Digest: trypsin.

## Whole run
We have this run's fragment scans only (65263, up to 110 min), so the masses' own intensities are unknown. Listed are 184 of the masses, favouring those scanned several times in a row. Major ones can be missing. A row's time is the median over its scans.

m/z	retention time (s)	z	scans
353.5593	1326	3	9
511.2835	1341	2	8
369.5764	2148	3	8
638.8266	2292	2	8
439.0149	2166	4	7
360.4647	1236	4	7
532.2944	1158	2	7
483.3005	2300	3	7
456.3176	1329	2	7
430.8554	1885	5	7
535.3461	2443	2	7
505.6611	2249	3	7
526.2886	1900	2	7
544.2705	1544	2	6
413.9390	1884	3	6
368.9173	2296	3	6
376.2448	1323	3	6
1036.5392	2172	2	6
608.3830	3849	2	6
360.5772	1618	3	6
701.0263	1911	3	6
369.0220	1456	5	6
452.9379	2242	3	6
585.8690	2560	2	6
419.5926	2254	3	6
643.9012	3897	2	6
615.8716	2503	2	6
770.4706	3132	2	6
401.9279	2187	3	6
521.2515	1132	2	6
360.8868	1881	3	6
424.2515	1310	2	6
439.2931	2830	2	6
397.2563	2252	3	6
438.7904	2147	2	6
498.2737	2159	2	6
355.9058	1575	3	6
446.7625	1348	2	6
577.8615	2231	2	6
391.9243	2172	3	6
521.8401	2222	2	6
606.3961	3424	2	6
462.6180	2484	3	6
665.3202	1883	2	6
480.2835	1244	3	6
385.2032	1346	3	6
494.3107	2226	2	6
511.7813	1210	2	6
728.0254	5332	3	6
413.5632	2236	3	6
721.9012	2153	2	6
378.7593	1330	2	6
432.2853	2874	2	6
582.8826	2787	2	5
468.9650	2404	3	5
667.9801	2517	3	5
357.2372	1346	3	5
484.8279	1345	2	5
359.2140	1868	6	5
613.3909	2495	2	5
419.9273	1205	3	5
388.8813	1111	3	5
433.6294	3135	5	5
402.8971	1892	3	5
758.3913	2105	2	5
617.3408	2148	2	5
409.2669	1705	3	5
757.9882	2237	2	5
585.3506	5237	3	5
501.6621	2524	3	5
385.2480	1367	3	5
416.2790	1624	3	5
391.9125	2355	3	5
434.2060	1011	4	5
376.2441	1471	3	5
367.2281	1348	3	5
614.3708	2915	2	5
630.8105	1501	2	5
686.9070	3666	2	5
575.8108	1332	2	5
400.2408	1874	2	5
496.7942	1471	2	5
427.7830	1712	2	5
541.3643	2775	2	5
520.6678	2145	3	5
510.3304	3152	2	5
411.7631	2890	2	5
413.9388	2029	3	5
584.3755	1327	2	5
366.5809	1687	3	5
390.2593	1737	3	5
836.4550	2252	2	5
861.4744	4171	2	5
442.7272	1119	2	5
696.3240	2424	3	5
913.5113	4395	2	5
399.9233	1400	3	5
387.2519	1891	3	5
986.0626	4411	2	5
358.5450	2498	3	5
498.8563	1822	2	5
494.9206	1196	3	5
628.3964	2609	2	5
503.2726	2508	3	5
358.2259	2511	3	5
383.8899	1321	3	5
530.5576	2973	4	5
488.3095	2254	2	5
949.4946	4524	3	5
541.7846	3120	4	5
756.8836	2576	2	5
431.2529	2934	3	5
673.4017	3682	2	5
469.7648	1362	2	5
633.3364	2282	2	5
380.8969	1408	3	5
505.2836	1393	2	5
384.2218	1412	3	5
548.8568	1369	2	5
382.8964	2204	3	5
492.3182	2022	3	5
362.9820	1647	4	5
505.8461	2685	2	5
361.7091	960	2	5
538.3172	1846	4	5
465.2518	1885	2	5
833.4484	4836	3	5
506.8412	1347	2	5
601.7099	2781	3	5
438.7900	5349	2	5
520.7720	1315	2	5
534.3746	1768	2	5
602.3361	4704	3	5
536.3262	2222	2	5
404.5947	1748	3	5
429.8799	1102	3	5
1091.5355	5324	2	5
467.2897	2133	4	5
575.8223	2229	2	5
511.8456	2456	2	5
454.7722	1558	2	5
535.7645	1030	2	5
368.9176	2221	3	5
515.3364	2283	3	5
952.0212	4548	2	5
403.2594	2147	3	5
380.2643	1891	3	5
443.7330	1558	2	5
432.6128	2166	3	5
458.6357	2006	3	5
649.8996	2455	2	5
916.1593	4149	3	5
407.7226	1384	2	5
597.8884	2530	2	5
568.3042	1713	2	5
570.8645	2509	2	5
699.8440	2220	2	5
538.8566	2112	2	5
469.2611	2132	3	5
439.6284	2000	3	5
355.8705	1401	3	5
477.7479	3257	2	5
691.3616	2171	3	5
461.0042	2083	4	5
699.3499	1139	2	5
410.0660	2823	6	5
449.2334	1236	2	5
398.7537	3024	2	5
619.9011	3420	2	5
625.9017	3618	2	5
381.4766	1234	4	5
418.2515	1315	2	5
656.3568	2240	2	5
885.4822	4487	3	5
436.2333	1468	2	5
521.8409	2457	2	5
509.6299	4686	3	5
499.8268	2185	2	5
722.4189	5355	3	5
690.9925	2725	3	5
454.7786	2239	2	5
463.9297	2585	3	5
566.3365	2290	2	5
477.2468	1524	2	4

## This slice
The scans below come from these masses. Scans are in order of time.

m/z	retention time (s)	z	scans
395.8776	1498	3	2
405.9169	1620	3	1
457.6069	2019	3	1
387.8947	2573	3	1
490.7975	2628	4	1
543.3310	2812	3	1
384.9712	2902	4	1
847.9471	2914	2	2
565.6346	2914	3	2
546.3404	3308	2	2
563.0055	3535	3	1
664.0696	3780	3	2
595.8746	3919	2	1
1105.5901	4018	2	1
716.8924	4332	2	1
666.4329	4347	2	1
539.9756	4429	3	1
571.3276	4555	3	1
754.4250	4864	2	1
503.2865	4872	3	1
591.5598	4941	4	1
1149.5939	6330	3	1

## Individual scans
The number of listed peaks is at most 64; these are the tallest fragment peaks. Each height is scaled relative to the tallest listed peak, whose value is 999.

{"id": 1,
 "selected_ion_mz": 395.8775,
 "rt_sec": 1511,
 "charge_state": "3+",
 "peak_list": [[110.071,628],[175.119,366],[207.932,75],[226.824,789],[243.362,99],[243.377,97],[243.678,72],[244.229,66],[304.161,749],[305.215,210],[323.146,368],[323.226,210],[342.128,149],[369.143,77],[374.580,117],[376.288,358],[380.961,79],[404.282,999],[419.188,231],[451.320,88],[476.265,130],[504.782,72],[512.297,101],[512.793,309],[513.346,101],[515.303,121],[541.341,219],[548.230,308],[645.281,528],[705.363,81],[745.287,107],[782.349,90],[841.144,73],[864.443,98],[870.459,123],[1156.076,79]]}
Proposed peptide: [TMTpro]-VHPEDER (prob. 0.99)
Assignments: y1 at 175.119; y2 at 304.161; y3 at 419.188; y4 at 548.230; y5 at 645.281; y5++ at 323.146; y6 at 782.349; b1 at 404.282; b2 at 541.341; a1 at 376.288; a2 at 513.346; int(PED) at 342.128; imm(H) at 110.071; cleaved tag at 305.215

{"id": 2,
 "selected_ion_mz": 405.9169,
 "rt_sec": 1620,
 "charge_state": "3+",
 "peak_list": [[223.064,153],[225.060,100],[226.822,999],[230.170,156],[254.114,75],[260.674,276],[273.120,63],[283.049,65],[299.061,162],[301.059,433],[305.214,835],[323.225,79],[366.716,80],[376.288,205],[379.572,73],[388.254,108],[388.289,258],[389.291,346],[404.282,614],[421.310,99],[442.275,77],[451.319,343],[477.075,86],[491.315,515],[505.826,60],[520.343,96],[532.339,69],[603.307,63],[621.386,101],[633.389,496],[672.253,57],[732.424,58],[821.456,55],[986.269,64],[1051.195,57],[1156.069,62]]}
Proposed peptide: unassigned

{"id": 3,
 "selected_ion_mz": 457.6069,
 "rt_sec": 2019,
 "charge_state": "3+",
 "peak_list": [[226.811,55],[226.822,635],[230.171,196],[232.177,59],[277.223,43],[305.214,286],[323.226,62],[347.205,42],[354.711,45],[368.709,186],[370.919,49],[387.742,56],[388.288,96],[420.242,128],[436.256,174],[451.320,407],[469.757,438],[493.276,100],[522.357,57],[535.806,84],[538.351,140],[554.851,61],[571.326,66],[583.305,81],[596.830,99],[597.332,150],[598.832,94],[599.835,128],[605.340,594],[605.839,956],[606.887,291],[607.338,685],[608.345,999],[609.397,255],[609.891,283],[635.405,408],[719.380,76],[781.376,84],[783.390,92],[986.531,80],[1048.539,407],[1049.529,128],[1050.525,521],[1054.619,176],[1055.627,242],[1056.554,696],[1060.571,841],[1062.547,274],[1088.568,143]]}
Proposed peptide: [TMTpro]-MGSRPSK[TMTpro] (prob. 0.80); alternatively anything else (prob. 0.20)
Assignments: y1 at 451.320; y2 at 538.351; y3 at 635.405; b1 at 436.256; b2 at 493.276; b4++ at 368.709; y4-NH3++ at 387.742; b4-NH3 at 719.380; cleaved tag at 305.214

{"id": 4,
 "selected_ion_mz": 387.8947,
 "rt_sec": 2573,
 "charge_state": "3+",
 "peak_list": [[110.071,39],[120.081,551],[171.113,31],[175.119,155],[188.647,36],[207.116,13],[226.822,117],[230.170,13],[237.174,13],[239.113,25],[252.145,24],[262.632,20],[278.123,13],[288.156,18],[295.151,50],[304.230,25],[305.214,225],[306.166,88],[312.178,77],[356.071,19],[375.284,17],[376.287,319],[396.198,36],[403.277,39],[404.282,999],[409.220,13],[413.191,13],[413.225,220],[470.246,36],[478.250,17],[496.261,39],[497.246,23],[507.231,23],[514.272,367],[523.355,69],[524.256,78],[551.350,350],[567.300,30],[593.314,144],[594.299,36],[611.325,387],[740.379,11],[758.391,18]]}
Proposed peptide: [TMTpro]-VFPTTHR (prob. 0.99)
Assignments: y1 at 175.119; y2 at 312.178; y3 at 413.225; y3++ at 207.116; y4 at 514.272; y5 at 611.325; y5++ at 306.166; y6 at 758.391; b1 at 404.282; b2 at 551.350; y2-NH3 at 295.151; y3-NH3 at 396.198; y4-H2O at 496.261; y4-NH3 at 497.246; y5-H2O at 593.314; y5-NH3 at 594.299; y6-H2O at 740.379; a1 at 376.287; a2 at 523.355; int(TH) at 239.113; imm(H) at 110.071; imm(F) at 120.081; cleaved tag at 305.214

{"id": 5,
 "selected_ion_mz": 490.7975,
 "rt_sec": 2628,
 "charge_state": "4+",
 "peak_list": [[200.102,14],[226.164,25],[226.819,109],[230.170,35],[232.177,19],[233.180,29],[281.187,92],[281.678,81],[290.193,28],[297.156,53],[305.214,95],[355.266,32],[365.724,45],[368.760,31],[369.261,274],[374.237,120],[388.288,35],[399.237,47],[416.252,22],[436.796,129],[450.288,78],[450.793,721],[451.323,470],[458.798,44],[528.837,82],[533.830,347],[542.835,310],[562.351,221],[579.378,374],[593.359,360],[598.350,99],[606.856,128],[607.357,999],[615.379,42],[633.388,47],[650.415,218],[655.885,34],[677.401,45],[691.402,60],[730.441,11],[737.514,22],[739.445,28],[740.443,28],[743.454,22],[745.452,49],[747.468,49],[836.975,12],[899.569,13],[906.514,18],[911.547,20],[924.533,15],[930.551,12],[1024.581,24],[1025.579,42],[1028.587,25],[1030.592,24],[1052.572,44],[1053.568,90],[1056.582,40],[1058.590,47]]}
Proposed peptide: [TMTpro]-K[TMTpro]YPSEPAQK[TMTpro] (prob. 0.99)
Assignments: y1 at 451.323; y1++ at 226.164; y2 at 579.378; y2++ at 290.193; y3 at 650.415; y4 at 747.468; y4++ at 374.237; b1 at 737.514; b1++ at 369.261; b2++ at 450.793; b4++ at 542.835; b5++ at 607.357; b6++ at 655.885; b7++ at 691.402; y2-NH3 at 562.351; y2-NH3++ at 281.678; y3-NH3 at 633.388; y4-NH3 at 730.441; y4-NH3++ at 365.724; b4-H2O++ at 533.830; b5-H2O++ at 598.350; int(AQ) at 200.102; int(PAQ) at 297.156; cleaved tag at 305.214

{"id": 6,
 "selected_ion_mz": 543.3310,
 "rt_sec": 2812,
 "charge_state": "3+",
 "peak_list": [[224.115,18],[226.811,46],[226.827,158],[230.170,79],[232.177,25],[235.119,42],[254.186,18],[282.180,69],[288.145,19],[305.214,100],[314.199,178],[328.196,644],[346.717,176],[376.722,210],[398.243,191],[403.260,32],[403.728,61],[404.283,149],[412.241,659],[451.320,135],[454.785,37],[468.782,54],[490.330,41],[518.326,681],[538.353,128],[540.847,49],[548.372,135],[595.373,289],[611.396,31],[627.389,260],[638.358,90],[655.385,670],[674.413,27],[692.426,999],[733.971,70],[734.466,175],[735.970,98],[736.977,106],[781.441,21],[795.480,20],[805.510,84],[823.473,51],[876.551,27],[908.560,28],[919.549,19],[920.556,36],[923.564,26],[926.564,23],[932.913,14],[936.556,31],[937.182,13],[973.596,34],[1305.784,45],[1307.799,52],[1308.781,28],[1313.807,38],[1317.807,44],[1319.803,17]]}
Proposed peptide: [TMTpro]-VNHPALPGSK[TMTpro] (prob. 0.99)
Assignments: y1 at 451.320; y2 at 538.353; y3 at 595.373; y4 at 692.426; y4++ at 346.717; y5 at 805.510; y5++ at 403.260; y6 at 876.551; y7 at 973.596; b1 at 404.283; b2 at 518.326; b3 at 655.385; b3++ at 328.196; b4++ at 376.722; b5 at 823.473; b5++ at 412.241; b6 at 936.556; b6++ at 468.782; y4-H2O at 674.413; b3-NH3 at 638.358; b5-NH3++ at 403.728; a2 at 490.330; a3 at 627.389; a5 at 795.480; a6 at 908.560; int(HP) at 235.119; int(PAL) at 282.180; cleaved tag at 305.214

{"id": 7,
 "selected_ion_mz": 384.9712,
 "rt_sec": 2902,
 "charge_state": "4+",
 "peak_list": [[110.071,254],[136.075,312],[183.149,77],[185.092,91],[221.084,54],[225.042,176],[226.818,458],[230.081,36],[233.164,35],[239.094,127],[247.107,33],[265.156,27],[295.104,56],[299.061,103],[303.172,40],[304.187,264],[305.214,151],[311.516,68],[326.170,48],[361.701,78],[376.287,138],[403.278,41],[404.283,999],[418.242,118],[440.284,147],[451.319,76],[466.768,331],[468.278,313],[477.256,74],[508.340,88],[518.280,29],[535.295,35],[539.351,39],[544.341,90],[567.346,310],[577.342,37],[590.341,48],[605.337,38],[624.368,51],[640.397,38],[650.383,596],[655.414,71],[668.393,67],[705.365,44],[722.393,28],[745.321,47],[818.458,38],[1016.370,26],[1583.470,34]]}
Proposed peptide: [TMTpro]-YHPLDIYRR (prob. 0.99)
Assignments: y4++ at 304.187; y5 at 722.393; y5++ at 361.701; y6++ at 418.242; y7++ at 466.768; y7+++ at 311.516; y8++ at 535.295; b1 at 468.278; b2 at 605.337; b2++ at 303.172; y3-NH3 at 477.256; y4-NH3 at 590.341; y5-NH3 at 705.365; y6-NH3 at 818.458; a1 at 440.284; a2 at 577.342; int(PLD) at 326.170; imm(H) at 110.071; imm(Y) at 136.075; cleaved tag at 305.214

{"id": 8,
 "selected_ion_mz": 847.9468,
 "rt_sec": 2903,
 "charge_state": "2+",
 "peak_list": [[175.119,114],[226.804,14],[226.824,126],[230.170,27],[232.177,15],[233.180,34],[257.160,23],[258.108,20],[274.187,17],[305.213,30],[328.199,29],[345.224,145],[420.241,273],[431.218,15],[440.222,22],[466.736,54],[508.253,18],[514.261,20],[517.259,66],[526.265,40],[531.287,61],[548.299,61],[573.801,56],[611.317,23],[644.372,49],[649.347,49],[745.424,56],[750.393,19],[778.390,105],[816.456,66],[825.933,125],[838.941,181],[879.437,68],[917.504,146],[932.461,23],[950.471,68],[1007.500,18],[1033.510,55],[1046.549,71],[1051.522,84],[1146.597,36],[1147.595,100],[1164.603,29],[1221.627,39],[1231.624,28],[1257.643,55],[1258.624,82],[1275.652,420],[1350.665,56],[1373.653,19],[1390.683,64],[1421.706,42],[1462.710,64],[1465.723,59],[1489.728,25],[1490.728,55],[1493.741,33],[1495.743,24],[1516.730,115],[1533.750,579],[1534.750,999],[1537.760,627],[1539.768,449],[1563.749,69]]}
Proposed peptide: [TMTpro]-DQTETATLGEAVR (prob. 0.99)
Assignments: y1 at 175.119; y2 at 274.187; y3 at 345.224; y5 at 531.287; y6 at 644.372; y7 at 745.424; y8 at 816.456; y9 at 917.504; y10 at 1046.549; y11 at 1147.595; y12 at 1275.652; b1 at 420.241; b2 at 548.299; b3 at 649.347; b4 at 778.390; b5 at 879.437; b6 at 950.471; b7 at 1051.522; b8 at 1164.603; b9 at 1221.627; b10 at 1350.665; b11 at 1421.706; y2-NH3 at 257.160; y3-NH3 at 328.199; y5-NH3 at 514.261; y12-H2O at 1257.643; y12-NH3 at 1258.624; b6-H2O at 932.461; b7-H2O at 1033.510; b8-H2O at 1146.597; a4 at 750.393; parent-H2O++ at 838.941; int(GEA) at 258.108; cleaved tag at 305.213

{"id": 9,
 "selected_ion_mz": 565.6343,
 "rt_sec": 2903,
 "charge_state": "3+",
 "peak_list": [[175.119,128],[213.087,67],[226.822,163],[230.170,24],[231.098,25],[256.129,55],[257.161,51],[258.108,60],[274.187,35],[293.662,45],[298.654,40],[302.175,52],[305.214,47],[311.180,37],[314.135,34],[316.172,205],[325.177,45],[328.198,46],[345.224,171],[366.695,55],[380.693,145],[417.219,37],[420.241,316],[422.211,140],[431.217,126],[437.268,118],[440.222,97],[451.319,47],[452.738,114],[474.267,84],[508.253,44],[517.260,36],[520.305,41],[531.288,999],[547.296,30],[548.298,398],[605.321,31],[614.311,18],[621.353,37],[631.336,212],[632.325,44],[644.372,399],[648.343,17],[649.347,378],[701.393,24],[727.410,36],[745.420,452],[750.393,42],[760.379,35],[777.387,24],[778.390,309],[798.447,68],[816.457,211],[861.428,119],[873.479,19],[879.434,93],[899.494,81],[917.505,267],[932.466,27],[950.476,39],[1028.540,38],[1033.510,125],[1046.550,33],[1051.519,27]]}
The same neutral mass as scan 8, at another charge and at about the same time. The peaks in common include scan 8's y2, y3, y5, y6, y7, y8, y9 and y10.
Proposed peptide: [TMTpro]-DQTETATLGEAVR (prob. 0.99)
Assignments: y1 at 175.119; y2 at 274.187; y3 at 345.224; y4 at 474.267; y5 at 531.288; y6 at 644.372; y7 at 745.420; y8 at 816.457; y9 at 917.505; y10 at 1046.550; b1 at 420.241; b2 at 548.298; b3 at 649.347; b4 at 778.390; b5 at 879.434; b6 at 950.476; b7 at 1051.519; y2-NH3 at 257.161; y3-NH3 at 328.198; y7-H2O at 727.410; y8-H2O at 798.447; y9-H2O at 899.494; y10-H2O at 1028.540; b3-H2O at 631.336; b3-NH3 at 632.325; b4-H2O at 760.379; b5-H2O at 861.428; b6-H2O at 932.466; b7-H2O at 1033.510; a2 at 520.305; a3 at 621.353; a4 at 750.393; int(TE-H2O) at 213.087; int(TE) at 231.098; int(GEA) at 258.108; cleaved tag at 305.214

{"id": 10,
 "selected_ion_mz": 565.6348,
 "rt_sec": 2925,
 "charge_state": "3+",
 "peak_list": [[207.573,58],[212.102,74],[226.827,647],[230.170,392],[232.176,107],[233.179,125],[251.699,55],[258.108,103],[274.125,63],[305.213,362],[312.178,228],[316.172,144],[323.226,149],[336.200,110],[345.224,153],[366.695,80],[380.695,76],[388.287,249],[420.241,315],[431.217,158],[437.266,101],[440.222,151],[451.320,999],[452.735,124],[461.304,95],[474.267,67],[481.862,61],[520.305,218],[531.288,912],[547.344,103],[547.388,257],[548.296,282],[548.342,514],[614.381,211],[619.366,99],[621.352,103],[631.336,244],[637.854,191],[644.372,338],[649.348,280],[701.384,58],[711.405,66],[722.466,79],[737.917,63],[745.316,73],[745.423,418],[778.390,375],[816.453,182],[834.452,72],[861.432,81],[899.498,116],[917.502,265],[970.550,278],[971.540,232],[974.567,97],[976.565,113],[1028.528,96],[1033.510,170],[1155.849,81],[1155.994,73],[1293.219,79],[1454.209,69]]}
Same precursor as scan 9 and at about the same time. Recurring here: that scan's b4, y3, y4, y5, y6, y7, y8 and y9.
Proposed peptide: [TMTpro]-DQTETATLGEAVR (prob. 0.99)
Assignments: y3 at 345.224; y4 at 474.267; y5 at 531.288; y6 at 644.372; y7 at 745.423; y8 at 816.453; y9 at 917.502; b1 at 420.241; b2 at 548.296; b3 at 649.348; b4 at 778.390; y9-H2O at 899.498; y10-H2O at 1028.528; b3-H2O at 631.336; b5-H2O at 861.432; b7-H2O at 1033.510; a2 at 520.305; a3 at 621.352; int(GEA) at 258.108; cleaved tag at 305.213

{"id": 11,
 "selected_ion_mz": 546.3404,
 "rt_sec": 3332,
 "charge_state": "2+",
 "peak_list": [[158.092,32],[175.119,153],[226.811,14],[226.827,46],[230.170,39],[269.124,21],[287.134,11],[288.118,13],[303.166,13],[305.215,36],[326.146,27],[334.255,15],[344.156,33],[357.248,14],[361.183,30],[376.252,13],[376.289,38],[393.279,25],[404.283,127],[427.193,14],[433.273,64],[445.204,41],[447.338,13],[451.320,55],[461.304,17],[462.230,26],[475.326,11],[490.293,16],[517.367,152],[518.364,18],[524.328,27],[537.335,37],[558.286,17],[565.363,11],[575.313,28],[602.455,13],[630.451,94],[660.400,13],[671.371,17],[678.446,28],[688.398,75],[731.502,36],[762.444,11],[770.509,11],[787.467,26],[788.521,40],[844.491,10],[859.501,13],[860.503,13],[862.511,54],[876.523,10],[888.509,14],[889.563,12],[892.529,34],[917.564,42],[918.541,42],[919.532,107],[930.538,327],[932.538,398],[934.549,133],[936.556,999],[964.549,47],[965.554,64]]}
Proposed peptide: [TMTpro]-VLLTGER (prob. 0.99)
Assignments: y1 at 175.119; y3 at 361.183; y4 at 462.230; y5 at 575.313; y6 at 688.398; b1 at 404.283; b2 at 517.367; b3 at 630.451; b4 at 731.502; b5 at 788.521; b6 at 917.564; y1-NH3 at 158.092; y2-NH3 at 287.134; y3-NH3 at 344.156; y4-NH3 at 445.204; y5-NH3 at 558.286; y6-NH3 at 671.371; b5-H2O at 770.509; a1 at 376.289; a3 at 602.455; a6 at 889.563; parent-H2O++ at 537.335; int(TGE) at 288.118; cleaved tag at 305.215

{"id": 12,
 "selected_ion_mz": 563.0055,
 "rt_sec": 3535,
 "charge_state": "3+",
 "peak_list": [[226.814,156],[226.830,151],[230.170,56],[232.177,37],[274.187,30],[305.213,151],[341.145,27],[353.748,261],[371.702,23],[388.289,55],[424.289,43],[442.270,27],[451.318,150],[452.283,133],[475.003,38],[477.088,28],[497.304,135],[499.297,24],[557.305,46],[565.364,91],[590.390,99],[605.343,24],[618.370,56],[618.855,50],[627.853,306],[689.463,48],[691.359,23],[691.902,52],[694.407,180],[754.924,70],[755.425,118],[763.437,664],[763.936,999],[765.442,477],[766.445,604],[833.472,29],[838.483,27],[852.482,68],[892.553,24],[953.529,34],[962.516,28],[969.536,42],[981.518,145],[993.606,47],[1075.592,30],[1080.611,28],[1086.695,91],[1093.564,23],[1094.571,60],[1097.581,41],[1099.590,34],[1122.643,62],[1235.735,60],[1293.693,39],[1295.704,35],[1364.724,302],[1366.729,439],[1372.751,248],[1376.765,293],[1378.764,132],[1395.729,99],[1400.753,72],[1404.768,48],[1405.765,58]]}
Proposed peptide: [TMTpro]-FLETGEVRK[TMTpro] (prob. 0.99)
Assignments: y1 at 451.318; y3++ at 353.748; y5 at 892.553; y6 at 993.606; y6++ at 497.304; y7 at 1122.643; y8 at 1235.735; y8++ at 618.370; b1 at 452.283; b2 at 565.364; b3 at 694.407; b5 at 852.482; b6 at 981.518; b8++ at 618.855; y2-NH3 at 590.390; y3-NH3 at 689.463; a1 at 424.289; a6 at 953.529; cleaved tag at 305.213

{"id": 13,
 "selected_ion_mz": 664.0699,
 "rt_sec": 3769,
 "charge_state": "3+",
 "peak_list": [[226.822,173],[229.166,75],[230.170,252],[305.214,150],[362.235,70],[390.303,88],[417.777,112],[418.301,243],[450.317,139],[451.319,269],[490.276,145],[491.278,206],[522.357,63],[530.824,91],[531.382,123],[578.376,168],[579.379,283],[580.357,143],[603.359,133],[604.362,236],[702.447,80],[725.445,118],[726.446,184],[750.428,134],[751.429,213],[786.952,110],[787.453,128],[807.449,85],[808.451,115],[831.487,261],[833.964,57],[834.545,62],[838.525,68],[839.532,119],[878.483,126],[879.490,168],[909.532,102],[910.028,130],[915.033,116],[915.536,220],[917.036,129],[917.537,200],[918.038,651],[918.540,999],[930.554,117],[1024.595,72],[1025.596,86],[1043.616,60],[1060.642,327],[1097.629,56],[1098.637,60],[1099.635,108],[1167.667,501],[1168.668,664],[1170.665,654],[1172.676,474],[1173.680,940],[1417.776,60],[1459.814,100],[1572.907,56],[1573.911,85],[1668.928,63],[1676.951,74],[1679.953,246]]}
Proposed peptide: [TMTpro]-IINGEVPEGLK[TMTpro]GR (prob. 0.99)
Assignments: y5 at 834.545; y5++ at 417.777; y7 at 1060.642; y7++ at 530.824; y8++ at 580.357; y11 at 1459.814; y12 at 1572.907; y12++ at 786.952; b1 at 418.301; b2 at 531.382; b4 at 702.447; b5 at 831.487; b6 at 930.554; y7-NH3 at 1043.616; a1 at 390.303; cleaved tag at 305.214; y12++ 13C at 787.453; y12 13C at 1573.911

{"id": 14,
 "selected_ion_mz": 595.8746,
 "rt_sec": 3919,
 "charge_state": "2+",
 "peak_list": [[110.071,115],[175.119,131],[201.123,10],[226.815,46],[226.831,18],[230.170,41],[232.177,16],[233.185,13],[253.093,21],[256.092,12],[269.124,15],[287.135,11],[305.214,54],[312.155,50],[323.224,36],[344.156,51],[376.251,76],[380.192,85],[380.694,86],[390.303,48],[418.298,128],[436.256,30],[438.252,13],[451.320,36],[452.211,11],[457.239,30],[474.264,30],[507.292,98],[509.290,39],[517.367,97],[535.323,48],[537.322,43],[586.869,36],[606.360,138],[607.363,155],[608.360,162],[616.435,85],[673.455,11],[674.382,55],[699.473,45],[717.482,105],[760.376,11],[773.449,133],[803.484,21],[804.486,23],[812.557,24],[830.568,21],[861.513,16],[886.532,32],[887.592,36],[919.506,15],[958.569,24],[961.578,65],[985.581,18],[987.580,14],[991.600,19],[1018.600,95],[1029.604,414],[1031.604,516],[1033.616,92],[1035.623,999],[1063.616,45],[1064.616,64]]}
Proposed peptide: [TMTpro]-IVVTLGER (prob. 0.99)
Assignments: y1 at 175.119; y4 at 474.264; y6 at 674.382; y7 at 773.449; b1 at 418.298; b2 at 517.367; b3 at 616.435; b4 at 717.482; b5 at 830.568; b6 at 887.592; y2-NH3 at 287.135; y3-NH3 at 344.156; y4-NH3 at 457.239; b4-H2O at 699.473; b5-H2O at 812.557; a1 at 390.303; parent-H2O++ at 586.869; cleaved tag at 305.214

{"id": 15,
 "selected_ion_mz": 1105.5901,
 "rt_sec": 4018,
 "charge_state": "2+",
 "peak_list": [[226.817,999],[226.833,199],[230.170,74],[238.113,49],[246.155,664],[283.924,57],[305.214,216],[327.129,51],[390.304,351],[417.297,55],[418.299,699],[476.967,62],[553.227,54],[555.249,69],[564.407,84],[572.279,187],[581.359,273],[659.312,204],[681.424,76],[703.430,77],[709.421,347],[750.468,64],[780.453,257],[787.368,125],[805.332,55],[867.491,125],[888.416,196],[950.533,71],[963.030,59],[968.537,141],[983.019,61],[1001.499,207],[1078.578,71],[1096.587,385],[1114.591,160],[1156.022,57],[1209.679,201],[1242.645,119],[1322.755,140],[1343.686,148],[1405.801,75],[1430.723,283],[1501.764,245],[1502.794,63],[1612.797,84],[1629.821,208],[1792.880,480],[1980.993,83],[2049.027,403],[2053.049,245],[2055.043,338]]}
Proposed peptide: [TMTpro]-IYQASTQILTQSPNDAR (prob. 0.99)
Assignments: y2 at 246.155; y5 at 572.279; y6 at 659.312; y7 at 787.368; y8 at 888.416; y9 at 1001.499; y10 at 1114.591; y11 at 1242.645; y12 at 1343.686; y13 at 1430.723; y14 at 1501.764; y15 at 1629.821; y16 at 1792.880; b1 at 418.299; b2 at 581.359; b3 at 709.421; b4 at 780.453; b5 at 867.491; b6 at 968.537; b7 at 1096.587; b8 at 1209.679; b9 at 1322.755; y5-NH3 at 555.249; y15-NH3 at 1612.797; b6-H2O at 950.533; b7-H2O at 1078.578; b10-H2O at 1405.801; a1 at 390.304; a3 at 681.424; int(PND) at 327.129; cleaved tag at 305.214

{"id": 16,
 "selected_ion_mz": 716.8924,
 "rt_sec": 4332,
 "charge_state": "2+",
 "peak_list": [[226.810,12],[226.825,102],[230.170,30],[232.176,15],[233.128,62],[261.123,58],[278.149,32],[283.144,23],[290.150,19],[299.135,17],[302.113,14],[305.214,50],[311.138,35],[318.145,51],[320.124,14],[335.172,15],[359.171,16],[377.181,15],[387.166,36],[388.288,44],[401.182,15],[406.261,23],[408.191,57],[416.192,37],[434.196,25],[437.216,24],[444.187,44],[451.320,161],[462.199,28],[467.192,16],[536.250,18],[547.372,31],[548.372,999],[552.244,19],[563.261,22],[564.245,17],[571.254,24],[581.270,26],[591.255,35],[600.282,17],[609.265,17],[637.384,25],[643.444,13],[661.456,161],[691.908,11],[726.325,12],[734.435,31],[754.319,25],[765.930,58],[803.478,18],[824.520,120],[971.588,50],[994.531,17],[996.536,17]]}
Proposed peptide: GSGPYFYLPK[TMTpro] (prob. 0.99)
Assignments: y1 at 451.320; y2 at 548.372; y3 at 661.456; y4 at 824.520; y5 at 971.588; b4 at 299.135; b5 at 462.199; b6 at 609.265; y3-H2O at 643.444; b5-H2O at 444.187; b6-H2O at 591.255; b7-H2O at 754.319; a6 at 581.270; int(PY-CO) at 233.128; int(PY) at 261.123; int(YF-CO) at 283.144; int(YF) at 311.138; int(GPY) at 318.145; int(PYF) at 408.191; int(PYFY) at 571.254; cleaved tag at 305.214

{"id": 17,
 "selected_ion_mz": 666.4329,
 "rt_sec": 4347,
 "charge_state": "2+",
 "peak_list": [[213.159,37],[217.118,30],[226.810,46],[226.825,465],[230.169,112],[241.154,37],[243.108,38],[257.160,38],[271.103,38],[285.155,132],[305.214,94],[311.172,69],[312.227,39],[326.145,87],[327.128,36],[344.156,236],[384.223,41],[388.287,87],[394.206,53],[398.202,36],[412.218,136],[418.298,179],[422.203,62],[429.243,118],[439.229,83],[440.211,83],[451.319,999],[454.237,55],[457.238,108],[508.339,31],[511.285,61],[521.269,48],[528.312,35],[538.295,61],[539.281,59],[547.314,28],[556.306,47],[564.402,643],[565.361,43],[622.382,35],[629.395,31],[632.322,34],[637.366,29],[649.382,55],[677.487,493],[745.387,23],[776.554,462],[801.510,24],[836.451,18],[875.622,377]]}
Proposed peptide: TANGIVVLIK[TMTpro] (prob. 0.99)
Assignments: y1 at 451.319; y2 at 564.402; y3 at 677.487; y4 at 776.554; y5 at 875.622; b4 at 344.156; b5 at 457.238; b6 at 556.306; b4-H2O at 326.145; b4-NH3 at 327.128; b5-H2O at 439.229; b5-NH3 at 440.211; b6-H2O at 538.295; b6-NH3 at 539.281; b7-H2O at 637.366; a5 at 429.243; a6 at 528.312; int(IV) at 213.159; int(ANG) at 243.108; int(NGI) at 285.155; int(IVV) at 312.227; int(NGIV) at 384.223; cleaved tag at 305.214

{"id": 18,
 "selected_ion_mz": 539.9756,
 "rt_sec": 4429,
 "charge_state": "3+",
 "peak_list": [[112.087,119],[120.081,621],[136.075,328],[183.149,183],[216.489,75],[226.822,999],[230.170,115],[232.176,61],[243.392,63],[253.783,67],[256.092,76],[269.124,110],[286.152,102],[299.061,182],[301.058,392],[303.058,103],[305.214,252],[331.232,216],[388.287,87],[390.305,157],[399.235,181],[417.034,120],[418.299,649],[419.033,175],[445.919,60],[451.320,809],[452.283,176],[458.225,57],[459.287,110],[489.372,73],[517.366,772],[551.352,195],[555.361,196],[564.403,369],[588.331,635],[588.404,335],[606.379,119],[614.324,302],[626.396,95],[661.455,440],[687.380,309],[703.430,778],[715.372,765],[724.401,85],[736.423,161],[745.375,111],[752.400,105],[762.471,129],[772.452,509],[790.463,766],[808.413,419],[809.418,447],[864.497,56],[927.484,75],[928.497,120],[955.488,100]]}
Proposed peptide: [TMTpro]-LVADSITSQLE[Dehydrated]R (prob. 0.85); alternatively anything else (prob. 0.15)
Assignments: y2 at 286.152; y3 at 399.235; y5 at 614.324; y6 at 715.372; b1 at 418.299; b2 at 517.366; b3 at 588.404; b4 at 703.430; b5 at 790.463; y2-NH3 at 269.124; b5-H2O at 772.452; a1 at 390.305; a2 at 489.372; a5 at 762.471; imm(R-NH3) at 112.087; cleaved tag at 305.214

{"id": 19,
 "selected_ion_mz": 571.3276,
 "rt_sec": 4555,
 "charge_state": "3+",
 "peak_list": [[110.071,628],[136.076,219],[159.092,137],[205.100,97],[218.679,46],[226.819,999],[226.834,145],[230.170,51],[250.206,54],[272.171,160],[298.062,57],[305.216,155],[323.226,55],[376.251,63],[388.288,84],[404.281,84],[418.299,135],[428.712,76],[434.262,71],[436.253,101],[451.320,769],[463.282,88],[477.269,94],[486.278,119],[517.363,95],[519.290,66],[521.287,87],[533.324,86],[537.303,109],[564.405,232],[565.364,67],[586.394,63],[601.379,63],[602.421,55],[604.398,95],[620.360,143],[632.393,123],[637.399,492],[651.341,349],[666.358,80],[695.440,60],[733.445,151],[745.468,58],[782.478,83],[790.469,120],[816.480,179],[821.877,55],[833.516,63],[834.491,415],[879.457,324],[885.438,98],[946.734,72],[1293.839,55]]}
Proposed peptide: [TMTpro]-MTNIDPVWK[TMTpro] (prob. 0.99)
Assignments: y1 at 451.320; y2 at 637.399; y4 at 833.516; b1 at 436.253; b2 at 537.303; b3 at 651.341; b5 at 879.457; b2-H2O at 519.290; imm(W) at 159.092; cleaved tag at 305.216

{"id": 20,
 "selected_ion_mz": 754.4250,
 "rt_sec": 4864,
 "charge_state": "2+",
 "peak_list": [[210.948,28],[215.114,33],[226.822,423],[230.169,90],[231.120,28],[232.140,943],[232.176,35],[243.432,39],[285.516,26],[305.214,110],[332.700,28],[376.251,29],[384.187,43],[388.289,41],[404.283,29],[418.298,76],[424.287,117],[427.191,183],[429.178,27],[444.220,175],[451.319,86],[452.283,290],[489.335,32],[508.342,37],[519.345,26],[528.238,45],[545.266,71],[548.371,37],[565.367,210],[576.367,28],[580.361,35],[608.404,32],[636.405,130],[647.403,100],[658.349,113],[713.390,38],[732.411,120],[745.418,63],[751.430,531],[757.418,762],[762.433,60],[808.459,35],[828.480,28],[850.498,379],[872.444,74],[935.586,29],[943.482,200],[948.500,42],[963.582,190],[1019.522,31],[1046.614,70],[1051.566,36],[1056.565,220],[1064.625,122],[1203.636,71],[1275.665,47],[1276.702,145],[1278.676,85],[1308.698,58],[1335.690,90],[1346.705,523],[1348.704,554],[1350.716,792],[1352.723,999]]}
Proposed peptide: [TMTpro]-FLADVITPDGR (prob. 0.99)
Assignments: y2 at 232.140; y4 at 444.220; y5 at 545.266; y6 at 658.349; y7 at 757.418; y8 at 872.444; y9 at 943.482; y10 at 1056.565; b1 at 452.283; b2 at 565.367; b3 at 636.405; b4 at 751.430; b5 at 850.498; b6 at 963.582; b7 at 1064.625; b9 at 1276.702; y2-NH3 at 215.114; y4-NH3 at 427.191; y5-NH3 at 528.238; b7-H2O at 1046.614; a1 at 424.287; a3 at 608.404; a6 at 935.586; parent-H2O++ at 745.418; cleaved tag at 305.214

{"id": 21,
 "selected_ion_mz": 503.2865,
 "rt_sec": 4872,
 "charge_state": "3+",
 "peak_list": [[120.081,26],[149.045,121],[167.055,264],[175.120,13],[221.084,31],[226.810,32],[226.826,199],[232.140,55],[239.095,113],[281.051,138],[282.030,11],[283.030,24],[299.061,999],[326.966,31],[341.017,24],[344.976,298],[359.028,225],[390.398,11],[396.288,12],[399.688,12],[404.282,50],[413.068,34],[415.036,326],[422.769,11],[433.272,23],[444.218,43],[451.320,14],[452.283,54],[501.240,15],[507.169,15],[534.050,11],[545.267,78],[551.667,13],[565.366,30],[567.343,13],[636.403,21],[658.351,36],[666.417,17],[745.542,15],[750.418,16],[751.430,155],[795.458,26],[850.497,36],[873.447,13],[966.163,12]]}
The same neutral mass as scan 20, in a different charge state and at about the same time. Recurring here: scan 20's b2, b3, b4, b5, y2, y4, y5 and y6.
Proposed peptide: [TMTpro]-FLADVITPDGR (prob. 0.90)
Assignments: y1 at 175.120; y2 at 232.140; y4 at 444.218; y5 at 545.267; y6 at 658.351; b1 at 452.283; b2 at 565.366; b3 at 636.403; b4 at 751.430; b5 at 850.497; imm(F) at 120.081

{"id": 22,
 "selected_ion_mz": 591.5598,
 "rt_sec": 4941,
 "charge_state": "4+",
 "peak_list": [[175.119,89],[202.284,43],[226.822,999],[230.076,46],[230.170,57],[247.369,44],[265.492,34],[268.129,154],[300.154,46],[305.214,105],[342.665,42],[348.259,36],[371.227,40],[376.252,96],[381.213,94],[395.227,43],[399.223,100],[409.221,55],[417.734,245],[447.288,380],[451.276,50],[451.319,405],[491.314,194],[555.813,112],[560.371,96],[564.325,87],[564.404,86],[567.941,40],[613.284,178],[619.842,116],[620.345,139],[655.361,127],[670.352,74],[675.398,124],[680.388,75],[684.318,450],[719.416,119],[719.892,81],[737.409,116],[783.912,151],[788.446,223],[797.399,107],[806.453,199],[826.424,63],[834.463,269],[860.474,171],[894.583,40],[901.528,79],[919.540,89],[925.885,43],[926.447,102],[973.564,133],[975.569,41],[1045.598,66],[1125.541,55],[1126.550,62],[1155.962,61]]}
Proposed peptide: [TMTpro]-AAIDNAIHQAQELAN[Ammonia-loss]GFHR (prob. 0.70); alternatively anything else (prob. 0.30)
Assignments: y1 at 175.119; y5 at 613.284; y6 at 684.318; y6++ at 342.665; y7 at 797.399; y8 at 926.447; y10 at 1125.541; b1 at 376.252; b2 at 447.288; b3 at 560.371; b4 at 675.398; b6 at 860.474; b7 at 973.564; b8++ at 555.813; b9++ at 619.842; b10++ at 655.361; b12++ at 783.912; a1 at 348.259; int(AID) at 300.154; cleaved tag at 305.214; b9++ 13C at 620.345; y10 13C at 1126.550

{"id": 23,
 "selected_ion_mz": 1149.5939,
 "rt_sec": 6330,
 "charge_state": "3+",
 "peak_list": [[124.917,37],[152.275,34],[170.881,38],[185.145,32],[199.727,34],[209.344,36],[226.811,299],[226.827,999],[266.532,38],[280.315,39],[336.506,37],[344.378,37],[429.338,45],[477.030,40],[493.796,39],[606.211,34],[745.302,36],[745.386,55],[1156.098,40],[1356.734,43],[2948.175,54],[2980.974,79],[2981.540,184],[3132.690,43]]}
Proposed peptide: unknown

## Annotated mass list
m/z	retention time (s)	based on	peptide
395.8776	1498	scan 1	[TMTpro]-VHPEDER
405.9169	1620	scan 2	unknown
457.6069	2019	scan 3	[TMTpro]-MGSRPSK[TMTpro] (uncertain)
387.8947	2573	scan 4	[TMTpro]-VFPTTHR
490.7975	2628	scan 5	[TMTpro]-K[TMTpro]YPSEPAQK[TMTpro]
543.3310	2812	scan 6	[TMTpro]-VNHPALPGSK[TMTpro]
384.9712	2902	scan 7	[TMTpro]-YHPLDIYRR
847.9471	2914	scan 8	[TMTpro]-DQTETATLGEAVR
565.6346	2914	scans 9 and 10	[TMTpro]-DQTETATLGEAVR
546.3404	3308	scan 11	[TMTpro]-VLLTGER
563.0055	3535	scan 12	[TMTpro]-FLETGEVRK[TMTpro]
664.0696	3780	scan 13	[TMTpro]-IINGEVPEGLK[TMTpro]GR
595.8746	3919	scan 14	[TMTpro]-IVVTLGER
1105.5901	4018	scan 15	[TMTpro]-IYQASTQILTQSPNDAR
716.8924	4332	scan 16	GSGPYFYLPK[TMTpro]
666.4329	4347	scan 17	TANGIVVLIK[TMTpro]
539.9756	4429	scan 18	[TMTpro]-LVADSITSQLE[Dehydrated]R
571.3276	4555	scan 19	[TMTpro]-MTNIDPVWK[TMTpro]
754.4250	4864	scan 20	[TMTpro]-FLADVITPDGR
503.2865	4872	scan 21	[TMTpro]-FLADVITPDGR
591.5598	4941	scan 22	[TMTpro]-AAIDNAIHQAQELAN[Ammonia-loss]GFHR (uncertain)
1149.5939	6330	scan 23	unknown